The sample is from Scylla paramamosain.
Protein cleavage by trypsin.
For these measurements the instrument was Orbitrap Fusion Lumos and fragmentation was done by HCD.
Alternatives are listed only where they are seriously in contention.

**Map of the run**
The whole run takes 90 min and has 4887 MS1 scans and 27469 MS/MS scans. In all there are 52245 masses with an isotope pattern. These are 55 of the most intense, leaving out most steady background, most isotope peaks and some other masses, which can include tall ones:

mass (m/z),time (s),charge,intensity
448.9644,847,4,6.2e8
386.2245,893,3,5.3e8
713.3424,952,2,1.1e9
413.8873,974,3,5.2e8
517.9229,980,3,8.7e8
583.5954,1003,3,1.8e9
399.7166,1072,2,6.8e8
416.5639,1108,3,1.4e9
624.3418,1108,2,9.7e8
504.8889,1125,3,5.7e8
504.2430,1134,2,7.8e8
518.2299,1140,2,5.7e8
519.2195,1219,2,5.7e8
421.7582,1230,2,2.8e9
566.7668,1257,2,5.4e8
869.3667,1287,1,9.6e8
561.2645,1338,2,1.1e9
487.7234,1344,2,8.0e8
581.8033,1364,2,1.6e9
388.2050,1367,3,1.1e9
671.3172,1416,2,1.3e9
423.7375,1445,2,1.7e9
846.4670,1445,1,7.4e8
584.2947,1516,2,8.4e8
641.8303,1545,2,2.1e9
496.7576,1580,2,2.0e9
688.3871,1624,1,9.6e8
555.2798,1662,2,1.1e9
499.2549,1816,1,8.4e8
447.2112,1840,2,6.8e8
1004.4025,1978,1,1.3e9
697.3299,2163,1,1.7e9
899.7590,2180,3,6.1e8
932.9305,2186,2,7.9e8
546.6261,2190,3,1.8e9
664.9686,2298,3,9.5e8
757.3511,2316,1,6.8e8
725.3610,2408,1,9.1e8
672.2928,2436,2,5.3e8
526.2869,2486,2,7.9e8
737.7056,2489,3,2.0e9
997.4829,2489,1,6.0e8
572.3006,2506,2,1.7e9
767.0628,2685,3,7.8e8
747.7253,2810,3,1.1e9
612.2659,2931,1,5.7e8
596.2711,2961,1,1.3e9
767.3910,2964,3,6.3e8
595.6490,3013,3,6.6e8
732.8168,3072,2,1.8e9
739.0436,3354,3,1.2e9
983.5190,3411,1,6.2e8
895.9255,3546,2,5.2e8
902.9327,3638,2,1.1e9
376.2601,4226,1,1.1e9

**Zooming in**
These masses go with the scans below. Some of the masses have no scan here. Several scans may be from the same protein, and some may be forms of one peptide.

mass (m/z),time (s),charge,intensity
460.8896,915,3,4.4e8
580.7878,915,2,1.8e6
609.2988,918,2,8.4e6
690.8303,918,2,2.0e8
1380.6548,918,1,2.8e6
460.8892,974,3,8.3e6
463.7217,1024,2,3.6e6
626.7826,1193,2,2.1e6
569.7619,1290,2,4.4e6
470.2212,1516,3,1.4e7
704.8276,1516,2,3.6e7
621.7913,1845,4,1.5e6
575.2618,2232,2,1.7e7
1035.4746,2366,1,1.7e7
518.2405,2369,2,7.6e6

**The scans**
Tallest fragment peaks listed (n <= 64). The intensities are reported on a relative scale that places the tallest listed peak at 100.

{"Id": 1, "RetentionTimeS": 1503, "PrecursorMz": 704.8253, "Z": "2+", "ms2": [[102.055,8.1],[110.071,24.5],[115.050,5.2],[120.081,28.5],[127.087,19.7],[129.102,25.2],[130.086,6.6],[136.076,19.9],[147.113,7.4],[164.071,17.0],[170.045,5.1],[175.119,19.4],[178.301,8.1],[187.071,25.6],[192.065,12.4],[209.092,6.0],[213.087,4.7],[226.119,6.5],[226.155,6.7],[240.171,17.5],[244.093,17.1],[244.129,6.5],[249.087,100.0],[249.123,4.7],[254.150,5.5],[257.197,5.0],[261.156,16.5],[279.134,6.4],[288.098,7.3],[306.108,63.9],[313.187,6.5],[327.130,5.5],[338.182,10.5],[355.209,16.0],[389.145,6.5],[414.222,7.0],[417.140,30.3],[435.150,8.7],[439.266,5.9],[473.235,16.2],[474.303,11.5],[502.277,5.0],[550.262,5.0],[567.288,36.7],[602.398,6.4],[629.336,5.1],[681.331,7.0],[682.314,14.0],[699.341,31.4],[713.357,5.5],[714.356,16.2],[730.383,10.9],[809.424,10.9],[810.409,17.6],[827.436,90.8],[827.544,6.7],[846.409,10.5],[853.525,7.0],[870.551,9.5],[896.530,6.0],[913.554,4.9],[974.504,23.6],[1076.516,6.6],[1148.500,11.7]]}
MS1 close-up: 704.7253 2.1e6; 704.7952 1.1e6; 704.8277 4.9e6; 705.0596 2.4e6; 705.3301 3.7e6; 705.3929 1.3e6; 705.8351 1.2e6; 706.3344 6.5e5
Assignments: 102.055 (immonium E), 115.050 (internal GG), 120.081 (immonium F), 129.102 (y1-H2O), 130.086 (y1-NH3), 136.076 (immonium Y), 147.113 (y1), 164.071 (a1), 187.071 (internal GE), 192.065 (b1), 213.087 (internal PD), 244.093 (internal GGE), 244.129 (y2-NH3), 249.087 (b2), 261.156 (y2), 288.098 (b3-H2O), 306.108 (b3), 327.130 (internal PDN), 355.209 (internal PTR), 414.222 (y7++), 417.140 (b4-H2O), 435.150 (b4), 473.235 (y4), 502.277 (internal FPTR), 567.288 (internal PTRPD), 629.336 (y5), 681.331 (internal PTRPDN), 713.357 (y6-NH3), 730.383 (y6), 809.424 (y7-H2O), 810.409 (y7-NH3), 827.436 (y7), 974.504 (y8), 1148.500 (b10)
Plausible peptides: {"[Formyl]-YGGEFPTRPDNK": "85%", "none of these": "15%"}

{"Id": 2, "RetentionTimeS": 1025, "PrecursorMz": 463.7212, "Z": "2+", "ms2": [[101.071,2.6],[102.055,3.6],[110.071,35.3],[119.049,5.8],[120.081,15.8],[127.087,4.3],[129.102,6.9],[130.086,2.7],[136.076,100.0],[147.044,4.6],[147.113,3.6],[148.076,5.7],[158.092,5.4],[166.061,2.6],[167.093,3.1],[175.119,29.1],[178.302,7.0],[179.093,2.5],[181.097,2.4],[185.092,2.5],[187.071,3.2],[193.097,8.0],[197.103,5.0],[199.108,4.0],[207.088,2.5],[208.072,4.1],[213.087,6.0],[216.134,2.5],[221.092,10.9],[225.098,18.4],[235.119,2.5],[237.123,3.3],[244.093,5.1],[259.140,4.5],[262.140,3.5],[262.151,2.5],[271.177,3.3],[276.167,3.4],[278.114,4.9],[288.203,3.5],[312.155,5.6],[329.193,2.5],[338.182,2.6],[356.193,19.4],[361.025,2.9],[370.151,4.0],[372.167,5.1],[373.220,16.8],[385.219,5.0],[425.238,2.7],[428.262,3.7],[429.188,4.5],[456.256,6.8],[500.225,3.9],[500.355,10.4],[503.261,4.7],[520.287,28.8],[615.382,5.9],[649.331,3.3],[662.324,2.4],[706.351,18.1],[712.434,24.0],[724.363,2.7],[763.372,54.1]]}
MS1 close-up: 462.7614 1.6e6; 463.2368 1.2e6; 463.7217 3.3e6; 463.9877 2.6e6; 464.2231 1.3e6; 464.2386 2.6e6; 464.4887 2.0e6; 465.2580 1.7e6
Assignments: 102.055 (immonium E), 120.081 (immonium F), 136.076 (immonium Y), 158.092 (y1-NH3), 175.119 (y1), 181.097 (internal PT-H2O), 187.071 (internal GE), 193.097 (a2), 199.108 (internal PT), 221.092 (b2), 244.093 (internal GGE), 259.140 (y2-NH3), 276.167 (y2), 278.114 (b3), 356.193 (y3-NH3), 373.220 (y3), 503.261 (y4-NH3), 520.287 (y4), 649.331 (y5), 706.351 (y6), 763.372 (y7)
Plausible peptides: {"YGGEFPTR": "99%"}

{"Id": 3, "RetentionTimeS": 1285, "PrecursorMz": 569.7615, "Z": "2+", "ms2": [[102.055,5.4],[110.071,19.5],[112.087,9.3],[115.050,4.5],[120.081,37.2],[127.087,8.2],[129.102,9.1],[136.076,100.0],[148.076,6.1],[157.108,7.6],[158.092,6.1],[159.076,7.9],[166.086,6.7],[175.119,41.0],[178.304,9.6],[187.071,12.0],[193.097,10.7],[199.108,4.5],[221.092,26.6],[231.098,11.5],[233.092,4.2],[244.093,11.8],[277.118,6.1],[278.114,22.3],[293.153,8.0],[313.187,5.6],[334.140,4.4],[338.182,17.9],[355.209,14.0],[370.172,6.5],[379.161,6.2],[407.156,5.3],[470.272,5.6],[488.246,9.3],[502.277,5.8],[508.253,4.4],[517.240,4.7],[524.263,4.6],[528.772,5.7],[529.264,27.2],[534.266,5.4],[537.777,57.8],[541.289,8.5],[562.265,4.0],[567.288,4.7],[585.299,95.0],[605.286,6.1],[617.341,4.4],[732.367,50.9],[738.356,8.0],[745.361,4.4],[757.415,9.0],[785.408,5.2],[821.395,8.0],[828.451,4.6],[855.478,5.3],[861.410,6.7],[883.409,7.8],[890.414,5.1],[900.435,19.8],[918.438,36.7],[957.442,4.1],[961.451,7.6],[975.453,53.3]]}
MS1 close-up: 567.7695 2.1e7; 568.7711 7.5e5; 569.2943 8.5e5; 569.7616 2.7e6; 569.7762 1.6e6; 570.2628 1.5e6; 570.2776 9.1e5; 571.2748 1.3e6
Relative to scan 2, the neutral mass is about 212.08 Da heavier. The peaks in common include that scan's b2 and b3. Shifted by that mass: scan 2's y2 to 488.246 (y4 here), y3 to 585.299 (y5 here), y4 to 732.367 (y6 here), y5 to 861.410 (y7 here), y6 to 918.438 (y8 here).
Assignments: 102.055 (immonium E), 112.087 (immonium R-NH3), 115.050 (internal GG), 120.081 (immonium F), 136.076 (immonium Y), 159.076 (internal GE-CO), 187.071 (internal GE), 193.097 (a2), 199.108 (internal PT), 221.092 (b2), 231.098 (y2), 244.093 (internal GGE), 277.118 (internal EF), 278.114 (b3), 293.153 (y5++), 334.140 (internal GEF), 355.209 (internal PTR), 370.172 (y3-NH3), 379.161 (a4), 407.156 (b4), 488.246 (y4), 502.277 (internal FPTR), 567.288 (y5-H2O), 585.299 (y5), 732.367 (y6), 861.410 (y7), 890.414 (b8-H2O), 918.438 (y8), 957.442 (y9-H2O), 975.453 (y9)
Plausible peptides: {"YGGEFPTRPD": "99%"}

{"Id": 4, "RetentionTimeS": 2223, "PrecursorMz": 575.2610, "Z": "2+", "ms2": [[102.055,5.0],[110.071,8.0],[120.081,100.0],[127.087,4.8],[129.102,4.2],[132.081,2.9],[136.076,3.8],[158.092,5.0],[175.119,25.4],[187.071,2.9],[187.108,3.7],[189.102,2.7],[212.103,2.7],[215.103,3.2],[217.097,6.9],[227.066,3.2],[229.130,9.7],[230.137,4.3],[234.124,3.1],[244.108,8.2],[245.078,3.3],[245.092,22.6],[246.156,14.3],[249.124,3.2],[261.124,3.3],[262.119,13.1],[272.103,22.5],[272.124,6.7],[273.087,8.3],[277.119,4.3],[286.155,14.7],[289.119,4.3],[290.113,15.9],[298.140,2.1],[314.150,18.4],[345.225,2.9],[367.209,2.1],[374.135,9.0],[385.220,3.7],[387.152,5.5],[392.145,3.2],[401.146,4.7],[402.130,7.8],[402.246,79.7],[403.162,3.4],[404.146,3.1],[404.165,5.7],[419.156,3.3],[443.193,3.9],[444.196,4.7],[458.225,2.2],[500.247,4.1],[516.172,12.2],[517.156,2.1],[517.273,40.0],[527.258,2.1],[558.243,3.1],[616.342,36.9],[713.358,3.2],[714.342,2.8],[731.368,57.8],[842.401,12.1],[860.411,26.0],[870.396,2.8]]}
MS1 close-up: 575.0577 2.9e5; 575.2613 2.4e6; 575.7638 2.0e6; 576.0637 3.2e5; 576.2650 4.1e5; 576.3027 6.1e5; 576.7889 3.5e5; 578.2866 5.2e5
Assignments: 102.055 (immonium E), 120.081 (immonium F), 158.092 (y1-NH3), 175.119 (y1), 187.108 (internal DV-CO), 215.103 (internal DV), 227.066 (internal ED-H2O), 229.130 (y2-NH3), 245.078 (internal ED), 246.156 (y2), 249.124 (internal FE-CO), 262.119 (a2), 272.103 (b2-H2O), 272.124 (internal VDG), 273.087 (b2-NH3), 277.119 (internal FE), 290.113 (b2), 345.225 (y3), 374.135 (internal FED-H2O), 385.220 (y4-NH3), 387.152 (internal DVDG), 392.145 (internal FED), 401.146 (b3-H2O), 402.130 (b3-NH3), 402.246 (y4), 419.156 (b3), 500.247 (y5-NH3), 516.172 (b4-H2O), 517.156 (b4-NH3), 517.273 (y5), 616.342 (y6), 713.358 (y7-H2O), 714.342 (y7-NH3), 731.368 (y7), 842.401 (y8-H2O), 860.411 (y8)
Plausible peptides: {"[Formyl]-NFEDVDGVAR": "60%", "none of these": "40%"}

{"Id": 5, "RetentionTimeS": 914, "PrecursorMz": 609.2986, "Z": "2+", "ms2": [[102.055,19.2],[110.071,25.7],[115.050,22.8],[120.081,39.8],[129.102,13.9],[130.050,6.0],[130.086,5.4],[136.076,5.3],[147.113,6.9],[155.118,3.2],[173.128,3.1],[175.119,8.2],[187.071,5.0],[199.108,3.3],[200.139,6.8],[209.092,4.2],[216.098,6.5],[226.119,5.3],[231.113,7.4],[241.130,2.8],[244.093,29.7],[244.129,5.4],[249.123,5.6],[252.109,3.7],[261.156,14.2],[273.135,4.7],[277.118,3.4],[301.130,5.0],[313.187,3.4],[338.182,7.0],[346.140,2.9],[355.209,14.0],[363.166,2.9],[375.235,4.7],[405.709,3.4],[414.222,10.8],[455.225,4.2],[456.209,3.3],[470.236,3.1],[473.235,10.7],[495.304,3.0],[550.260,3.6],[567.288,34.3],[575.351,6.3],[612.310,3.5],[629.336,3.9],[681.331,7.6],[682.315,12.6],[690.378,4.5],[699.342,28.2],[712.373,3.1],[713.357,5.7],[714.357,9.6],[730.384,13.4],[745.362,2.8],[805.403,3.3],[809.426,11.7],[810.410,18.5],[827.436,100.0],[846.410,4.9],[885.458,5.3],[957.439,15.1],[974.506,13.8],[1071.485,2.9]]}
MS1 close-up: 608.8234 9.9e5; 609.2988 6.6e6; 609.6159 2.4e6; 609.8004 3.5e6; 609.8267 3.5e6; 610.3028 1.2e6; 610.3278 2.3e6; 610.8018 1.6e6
Against scan 1, the neutral mass is about 191.05 Da lighter. Shared peaks include that scan's y1, y2, y4, y5, y6, y7, y7++ and y8. Moved by the same mass: scan 1's b3 to 115.050 (b2 here), b4 to 244.093 (b3 here), b10 to 957.439 (b9 here).
Assignments: 102.055 (immonium E), 115.050 (b2), 120.081 (immonium F), 129.102 (y1-H2O), 130.086 (y1-NH3), 147.113 (y1), 187.071 (internal GE), 199.108 (internal PT), 216.098 (a3), 244.093 (b3), 244.129 (y2-NH3), 249.123 (internal EF-CO), 261.156 (y2), 277.118 (internal EF), 355.209 (internal PTR), 405.709 (y7-NH3++), 414.222 (y7++), 455.225 (y4-H2O), 456.209 (y4-NH3), 470.236 (internal TRPD), 473.235 (y4), 567.288 (internal PTRPD), 612.310 (y5-NH3), 629.336 (y5), 681.331 (internal PTRPDN), 712.373 (y6-H2O), 713.357 (y6-NH3), 730.384 (y6), 745.362 (b7), 809.426 (y7-H2O), 810.410 (y7-NH3), 827.436 (y7), 957.439 (b9), 974.506 (y8), 1071.485 (b10)
Plausible peptides: {"GGEFPTRPDNK": "99%"}

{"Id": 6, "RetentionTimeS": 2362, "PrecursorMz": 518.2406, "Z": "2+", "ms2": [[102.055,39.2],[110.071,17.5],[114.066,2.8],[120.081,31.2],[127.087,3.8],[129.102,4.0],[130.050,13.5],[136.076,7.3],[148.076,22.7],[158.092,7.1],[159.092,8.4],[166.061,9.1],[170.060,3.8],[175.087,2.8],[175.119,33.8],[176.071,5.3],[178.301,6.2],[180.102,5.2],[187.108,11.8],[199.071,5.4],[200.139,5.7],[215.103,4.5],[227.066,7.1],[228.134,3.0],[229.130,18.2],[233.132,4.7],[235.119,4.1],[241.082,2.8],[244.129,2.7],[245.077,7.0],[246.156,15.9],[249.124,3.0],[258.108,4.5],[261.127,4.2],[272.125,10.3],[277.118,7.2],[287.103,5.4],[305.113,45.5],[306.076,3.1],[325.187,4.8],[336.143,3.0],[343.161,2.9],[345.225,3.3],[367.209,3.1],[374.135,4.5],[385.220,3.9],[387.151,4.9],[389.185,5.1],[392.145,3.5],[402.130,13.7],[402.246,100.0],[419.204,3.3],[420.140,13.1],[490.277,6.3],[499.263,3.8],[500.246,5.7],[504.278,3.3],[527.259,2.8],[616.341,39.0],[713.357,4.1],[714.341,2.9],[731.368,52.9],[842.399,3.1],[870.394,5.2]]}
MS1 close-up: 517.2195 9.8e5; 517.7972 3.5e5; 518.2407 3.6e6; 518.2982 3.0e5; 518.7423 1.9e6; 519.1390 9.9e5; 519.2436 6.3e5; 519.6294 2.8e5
Assignments: 102.055 (immonium E), 120.081 (immonium F), 148.076 (a1), 158.092 (y1-NH3), 175.119 (y1), 176.071 (b1), 187.108 (internal DV-CO), 215.103 (internal DV), 227.066 (internal ED-H2O), 228.134 (internal GVA), 229.130 (y2-NH3), 245.077 (internal ED), 246.156 (y2), 272.125 (internal VDG), 277.118 (a2), 287.103 (b2-H2O), 305.113 (b2), 343.161 (internal DGVA), 345.225 (y3), 385.220 (y4-NH3), 387.151 (internal DVDG), 392.145 (a3), 402.130 (b3-H2O), 402.246 (y4), 420.140 (b3), 499.263 (y5-H2O), 500.246 (y5-NH3), 616.341 (y6), 713.357 (y7-H2O), 714.341 (y7-NH3), 731.368 (y7), 842.399 (y8-H2O)
Plausible peptides: {"[Formyl]-FEDVDGVAR": "85%", "none of these": "15%"}

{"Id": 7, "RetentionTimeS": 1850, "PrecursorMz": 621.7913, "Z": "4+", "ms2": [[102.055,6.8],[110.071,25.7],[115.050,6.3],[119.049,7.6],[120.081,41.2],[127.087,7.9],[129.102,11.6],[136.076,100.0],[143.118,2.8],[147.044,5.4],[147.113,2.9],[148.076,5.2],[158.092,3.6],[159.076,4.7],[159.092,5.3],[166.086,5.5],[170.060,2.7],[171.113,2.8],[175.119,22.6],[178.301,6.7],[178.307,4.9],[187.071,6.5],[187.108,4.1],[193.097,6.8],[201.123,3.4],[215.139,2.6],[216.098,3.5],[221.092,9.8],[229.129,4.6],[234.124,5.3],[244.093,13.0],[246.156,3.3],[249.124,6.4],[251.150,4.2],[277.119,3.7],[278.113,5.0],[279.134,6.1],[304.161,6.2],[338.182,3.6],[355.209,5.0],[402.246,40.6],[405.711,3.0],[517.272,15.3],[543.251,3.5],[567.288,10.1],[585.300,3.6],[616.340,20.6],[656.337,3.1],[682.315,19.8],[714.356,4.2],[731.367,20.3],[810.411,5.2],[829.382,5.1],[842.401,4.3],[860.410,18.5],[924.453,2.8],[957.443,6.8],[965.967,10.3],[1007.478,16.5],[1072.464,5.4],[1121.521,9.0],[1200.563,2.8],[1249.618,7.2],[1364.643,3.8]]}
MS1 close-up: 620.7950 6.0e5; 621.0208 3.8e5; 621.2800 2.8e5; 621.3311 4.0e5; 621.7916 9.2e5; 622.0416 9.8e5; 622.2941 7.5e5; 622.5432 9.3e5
Relative to scan 3, the neutral mass is about 1345.63 Da heavier. The peaks in common include that scan's b2 and b3. Moved by the same mass, divided by the ion's charge: that scan's y5++ to 965.967 (y17++ here).
Assignments: 102.055 (immonium E), 115.050 (internal GG), 120.081 (immonium F), 136.076 (immonium Y), 143.118 (internal VA-CO), 158.092 (y1-NH3), 159.076 (internal GE-CO), 171.113 (internal VA), 175.119 (y1), 187.071 (internal GE), 193.097 (a2), 221.092 (b2), 229.129 (y2-NH3), 244.093 (internal GGE), 246.156 (y2), 249.124 (internal EF-CO), 277.119 (internal EF), 278.113 (b3), 355.209 (internal PTR), 402.246 (y4), 517.272 (y5), 567.288 (internal PTRPD), 616.340 (y6), 682.315 (b12++), 731.367 (y7), 842.401 (y8-H2O), 860.410 (y8), 965.967 (y17++), 1007.478 (y9), 1121.521 (y10), 1249.618 (y11), 1364.643 (y12)
Plausible peptides: {"YGGEFPTRPDN[Deamidated]KNFEDVDGVAR": "90%"}

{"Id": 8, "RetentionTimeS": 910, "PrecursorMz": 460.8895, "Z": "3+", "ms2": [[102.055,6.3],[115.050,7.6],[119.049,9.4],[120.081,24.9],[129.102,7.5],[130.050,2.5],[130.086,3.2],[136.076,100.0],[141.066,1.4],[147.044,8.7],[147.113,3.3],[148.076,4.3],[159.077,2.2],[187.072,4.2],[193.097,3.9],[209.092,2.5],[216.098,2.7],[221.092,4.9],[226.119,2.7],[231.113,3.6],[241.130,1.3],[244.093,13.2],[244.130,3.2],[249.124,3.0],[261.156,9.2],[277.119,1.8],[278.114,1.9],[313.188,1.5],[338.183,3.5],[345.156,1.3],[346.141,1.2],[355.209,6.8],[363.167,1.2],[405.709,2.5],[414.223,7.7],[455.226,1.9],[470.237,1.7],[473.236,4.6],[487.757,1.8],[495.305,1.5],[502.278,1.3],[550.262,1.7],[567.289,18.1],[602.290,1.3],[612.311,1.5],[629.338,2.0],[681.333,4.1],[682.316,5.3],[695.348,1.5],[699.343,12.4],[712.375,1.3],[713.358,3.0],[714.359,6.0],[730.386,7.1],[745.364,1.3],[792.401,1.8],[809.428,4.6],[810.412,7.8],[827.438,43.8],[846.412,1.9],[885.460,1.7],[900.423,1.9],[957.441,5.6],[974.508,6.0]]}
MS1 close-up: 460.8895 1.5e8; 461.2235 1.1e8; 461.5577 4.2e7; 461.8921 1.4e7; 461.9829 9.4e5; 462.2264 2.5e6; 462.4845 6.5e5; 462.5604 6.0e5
Compared with scan 1, the neutral mass is about 27.99 Da lighter. Recurring here: scan 1's y1, y2, y4, y5, y6, y7, y7++ and y8. Moved by the same mass: scan 1's b2 to 221.092, b3 to 278.114.
Assignments: 102.055 (immonium E), 115.050 (internal GG), 120.081 (immonium F), 129.102 (y1-H2O), 130.086 (y1-NH3), 136.076 (immonium Y), 147.113 (y1), 159.077 (internal GE-CO), 187.072 (internal GE), 193.097 (a2), 221.092 (b2), 244.093 (internal GGE), 244.130 (y2-NH3), 249.124 (internal EF-CO), 261.156 (y2), 277.119 (internal EF), 278.114 (b3), 355.209 (internal PTR), 405.709 (y7-NH3++), 414.223 (y7++), 455.226 (y4-H2O), 470.237 (internal TRPD), 473.236 (y4), 487.757 (y8++), 502.278 (internal FPTR), 567.289 (internal PTRPD), 612.311 (y5-NH3), 629.338 (y5), 681.333 (internal PTRPDN), 712.375 (y6-H2O), 713.358 (y6-NH3), 730.386 (y6), 809.428 (y7-H2O), 810.412 (y7-NH3), 827.438 (y7), 974.508 (y8)
Plausible peptides: {"YGGEFPTRPDNK": "99%"}

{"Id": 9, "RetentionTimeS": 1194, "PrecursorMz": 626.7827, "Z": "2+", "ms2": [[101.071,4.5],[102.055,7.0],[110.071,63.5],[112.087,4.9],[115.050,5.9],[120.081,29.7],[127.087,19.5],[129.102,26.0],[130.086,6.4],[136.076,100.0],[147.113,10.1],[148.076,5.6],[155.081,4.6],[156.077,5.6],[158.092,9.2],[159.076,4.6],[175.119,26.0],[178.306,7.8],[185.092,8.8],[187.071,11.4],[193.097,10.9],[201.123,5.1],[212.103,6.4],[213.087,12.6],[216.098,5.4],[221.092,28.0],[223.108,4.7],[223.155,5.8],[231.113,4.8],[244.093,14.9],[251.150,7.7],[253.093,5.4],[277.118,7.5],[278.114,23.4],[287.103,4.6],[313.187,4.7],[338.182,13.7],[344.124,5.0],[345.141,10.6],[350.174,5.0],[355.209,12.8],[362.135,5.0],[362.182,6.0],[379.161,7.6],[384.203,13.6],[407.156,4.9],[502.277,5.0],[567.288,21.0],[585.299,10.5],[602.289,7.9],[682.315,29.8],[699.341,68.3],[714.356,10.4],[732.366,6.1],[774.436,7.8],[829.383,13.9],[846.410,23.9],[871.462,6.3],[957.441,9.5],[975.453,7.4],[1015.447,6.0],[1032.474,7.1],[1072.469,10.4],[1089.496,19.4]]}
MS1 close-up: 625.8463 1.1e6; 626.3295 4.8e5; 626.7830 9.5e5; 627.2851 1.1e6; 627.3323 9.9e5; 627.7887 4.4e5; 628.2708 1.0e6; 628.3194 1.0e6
Relative to scan 3, this peptide measures about 114.04 Da heavier. The peaks in common include scan 3's b2, b3 and b4. Moved by the same mass, divided by the ion's charge: scan 3's y2 to 345.141 (y3 here), y4 to 602.289 (y5 here), y5 to 699.341 (y6 here), y5++ to 350.174 (y6++ here), y6 to 846.410 (y7 here).
Assignments: 102.055 (immonium E), 112.087 (immonium R-NH3), 115.050 (y1-H2O), 120.081 (immonium F), 136.076 (immonium Y), 159.076 (internal GE-CO), 185.092 (internal PD-CO), 187.071 (internal GE), 193.097 (a2), 213.087 (internal PD), 221.092 (b2), 244.093 (internal GGE), 277.118 (internal EF), 278.114 (b3), 345.141 (y3), 350.174 (y6++), 355.209 (internal PTR), 379.161 (a4), 407.156 (b4), 502.277 (internal FPTR), 567.288 (internal PTRPD), 602.289 (y5), 682.315 (y6-NH3), 699.341 (y6), 829.383 (y7-NH3), 846.410 (y7), 957.441 (y8-H2O), 975.453 (y8), 1015.447 (y9-NH3), 1032.474 (y9), 1072.469 (y10-NH3), 1089.496 (y10)
Plausible peptides: {"YGGEFPTRPDN": "99%"}

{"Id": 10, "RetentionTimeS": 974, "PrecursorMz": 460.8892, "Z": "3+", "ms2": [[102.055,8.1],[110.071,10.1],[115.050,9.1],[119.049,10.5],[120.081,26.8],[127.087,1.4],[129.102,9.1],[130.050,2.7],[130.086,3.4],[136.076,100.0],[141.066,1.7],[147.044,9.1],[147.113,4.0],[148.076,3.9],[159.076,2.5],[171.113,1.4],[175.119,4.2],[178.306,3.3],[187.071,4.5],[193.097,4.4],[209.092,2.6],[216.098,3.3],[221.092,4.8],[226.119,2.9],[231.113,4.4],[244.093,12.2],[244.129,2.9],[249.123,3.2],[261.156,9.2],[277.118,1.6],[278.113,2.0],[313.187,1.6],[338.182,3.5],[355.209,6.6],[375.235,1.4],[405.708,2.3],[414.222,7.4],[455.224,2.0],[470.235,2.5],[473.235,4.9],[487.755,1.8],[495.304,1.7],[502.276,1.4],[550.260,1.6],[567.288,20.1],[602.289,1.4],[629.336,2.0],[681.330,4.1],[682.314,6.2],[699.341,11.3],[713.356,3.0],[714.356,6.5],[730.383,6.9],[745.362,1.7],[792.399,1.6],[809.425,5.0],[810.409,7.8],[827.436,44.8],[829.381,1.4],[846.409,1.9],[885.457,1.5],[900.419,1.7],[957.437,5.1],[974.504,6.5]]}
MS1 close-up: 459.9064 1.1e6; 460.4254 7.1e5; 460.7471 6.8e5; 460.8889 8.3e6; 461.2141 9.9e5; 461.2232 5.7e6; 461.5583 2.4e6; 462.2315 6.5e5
Same precursor as scan 8. Recurring here: that scan's y2, y4, y5, y6, y7, y7++, y8 and y8++.
Assignments: 102.055 (immonium E), 115.050 (internal GG), 120.081 (immonium F), 129.102 (y1-H2O), 130.086 (y1-NH3), 136.076 (immonium Y), 147.113 (y1), 159.076 (internal GE-CO), 187.071 (internal GE), 193.097 (a2), 221.092 (b2), 244.093 (internal GGE), 244.129 (y2-NH3), 249.123 (internal EF-CO), 261.156 (y2), 277.118 (internal EF), 278.113 (b3), 355.209 (internal PTR), 405.708 (y7-NH3++), 414.222 (y7++), 455.224 (y4-H2O), 470.235 (internal TRPD), 473.235 (y4), 487.755 (y8++), 502.276 (internal FPTR), 567.288 (internal PTRPD), 629.336 (y5), 681.330 (internal PTRPDN), 713.356 (y6-NH3), 730.383 (y6), 809.425 (y7-H2O), 810.409 (y7-NH3), 827.436 (y7), 974.504 (y8)
Plausible peptides: {"YGGEFPTRPDNK": "99%"}

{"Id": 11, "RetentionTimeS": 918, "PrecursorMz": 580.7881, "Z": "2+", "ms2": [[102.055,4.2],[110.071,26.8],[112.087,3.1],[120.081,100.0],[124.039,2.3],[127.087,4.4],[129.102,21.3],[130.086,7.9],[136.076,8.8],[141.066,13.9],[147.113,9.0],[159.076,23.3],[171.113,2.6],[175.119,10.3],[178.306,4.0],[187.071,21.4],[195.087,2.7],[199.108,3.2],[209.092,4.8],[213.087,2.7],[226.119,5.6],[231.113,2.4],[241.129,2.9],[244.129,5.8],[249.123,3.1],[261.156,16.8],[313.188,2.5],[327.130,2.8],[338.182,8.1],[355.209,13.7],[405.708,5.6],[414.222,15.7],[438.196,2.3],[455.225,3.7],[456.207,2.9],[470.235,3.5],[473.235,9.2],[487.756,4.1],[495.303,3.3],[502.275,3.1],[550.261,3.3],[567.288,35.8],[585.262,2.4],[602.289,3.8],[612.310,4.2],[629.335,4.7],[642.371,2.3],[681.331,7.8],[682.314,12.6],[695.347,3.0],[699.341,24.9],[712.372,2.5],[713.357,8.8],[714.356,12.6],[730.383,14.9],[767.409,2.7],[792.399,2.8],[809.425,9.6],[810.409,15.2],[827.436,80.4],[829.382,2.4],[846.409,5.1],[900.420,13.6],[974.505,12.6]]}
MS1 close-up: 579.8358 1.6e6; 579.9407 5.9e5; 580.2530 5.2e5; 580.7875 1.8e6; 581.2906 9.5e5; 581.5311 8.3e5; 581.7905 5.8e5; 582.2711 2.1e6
Relative to scan 5, this peptide measures about 57.02 Da lighter. Shared peaks include scan 5's y1, y2, y4, y5, y6, y7, y7++ and y8. Shifted by that mass: scan 5's b3 to 187.071 (b2 here), b9 to 900.420 (b8 here).
Assignments: 102.055 (immonium E), 112.087 (immonium R-NH3), 120.081 (immonium F), 129.102 (y1-H2O), 130.086 (y1-NH3), 147.113 (y1), 159.076 (a2), 171.113 (internal PT-CO), 187.071 (b2), 199.108 (internal PT), 213.087 (internal PD), 244.129 (y2-NH3), 261.156 (y2), 327.130 (internal PDN), 355.209 (internal PTR), 405.708 (y7-NH3++), 414.222 (y7++), 455.225 (y4-H2O), 456.207 (y4-NH3), 470.235 (internal TRPD), 473.235 (y4), 487.756 (y8++), 502.275 (internal FPTR), 567.288 (internal PTRPD), 612.310 (y5-NH3), 629.335 (y5), 681.331 (internal PTRPDN), 712.372 (y6-H2O), 713.357 (y6-NH3), 730.383 (y6), 809.425 (y7-H2O), 810.409 (y7-NH3), 827.436 (y7), 900.420 (b8), 974.505 (y8)
Plausible peptides: {"GEFPTRPDNK": "99%"}

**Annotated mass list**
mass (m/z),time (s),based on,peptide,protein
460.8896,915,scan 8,YGGEFPTRPDNK,Tyrosinase copper-binding domain-containing protein (A0AAW0UDF1)
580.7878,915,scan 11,GEFPTRPDNK,Tyrosinase copper-binding domain-containing protein (A0AAW0UDF1)
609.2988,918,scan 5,GGEFPTRPDNK,Tyrosinase copper-binding domain-containing protein (A0AAW0UDF1)
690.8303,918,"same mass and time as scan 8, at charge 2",YGGEFPTRPDNK,Tyrosinase copper-binding domain-containing protein (A0AAW0UDF1)
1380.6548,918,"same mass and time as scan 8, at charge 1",YGGEFPTRPDNK,Tyrosinase copper-binding domain-containing protein (A0AAW0UDF1)
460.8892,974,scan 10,YGGEFPTRPDNK,Tyrosinase copper-binding domain-containing protein (A0AAW0UDF1)
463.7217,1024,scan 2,YGGEFPTR,Tyrosinase copper-binding domain-containing protein (A0AAW0UDF1)
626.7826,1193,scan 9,YGGEFPTRPDN,Tyrosinase copper-binding domain-containing protein (A0AAW0UDF1)
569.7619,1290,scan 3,YGGEFPTRPD,Tyrosinase copper-binding domain-containing protein (A0AAW0UDF1)
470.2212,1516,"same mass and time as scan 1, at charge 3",[Formyl]-YGGEFPTRPDNK,Tyrosinase copper-binding domain-containing protein (A0AAW0UDF1)
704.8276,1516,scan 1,[Formyl]-YGGEFPTRPDNK,Tyrosinase copper-binding domain-containing protein (A0AAW0UDF1)
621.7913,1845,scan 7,YGGEFPTRPDN[Deamidated]KNFEDVDGVAR,Tyrosinase copper-binding domain-containing protein (A0AAW0UDF1)
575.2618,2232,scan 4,[Formyl]-NFEDVDGVAR (uncertain),"Tyrosinase copper-binding domain-containing protein (A0AAW0UDF1), if the peptide is right"
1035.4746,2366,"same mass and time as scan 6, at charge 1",[Formyl]-FEDVDGVAR,Tyrosinase copper-binding domain-containing protein (A0AAW0UDF1)
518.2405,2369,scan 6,[Formyl]-FEDVDGVAR,Tyrosinase copper-binding domain-containing protein (A0AAW0UDF1)

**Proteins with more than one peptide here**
- Scans 1, 2, 3, 5, 6, 7, 8, 9, 10 and 11: 8 peptides of Tyrosinase copper-binding domain-containing protein (O3P69_004988, A0AAW0UDF1). These scans cover residues 277-298 of its 834 residues. Scan 4 may belong here too.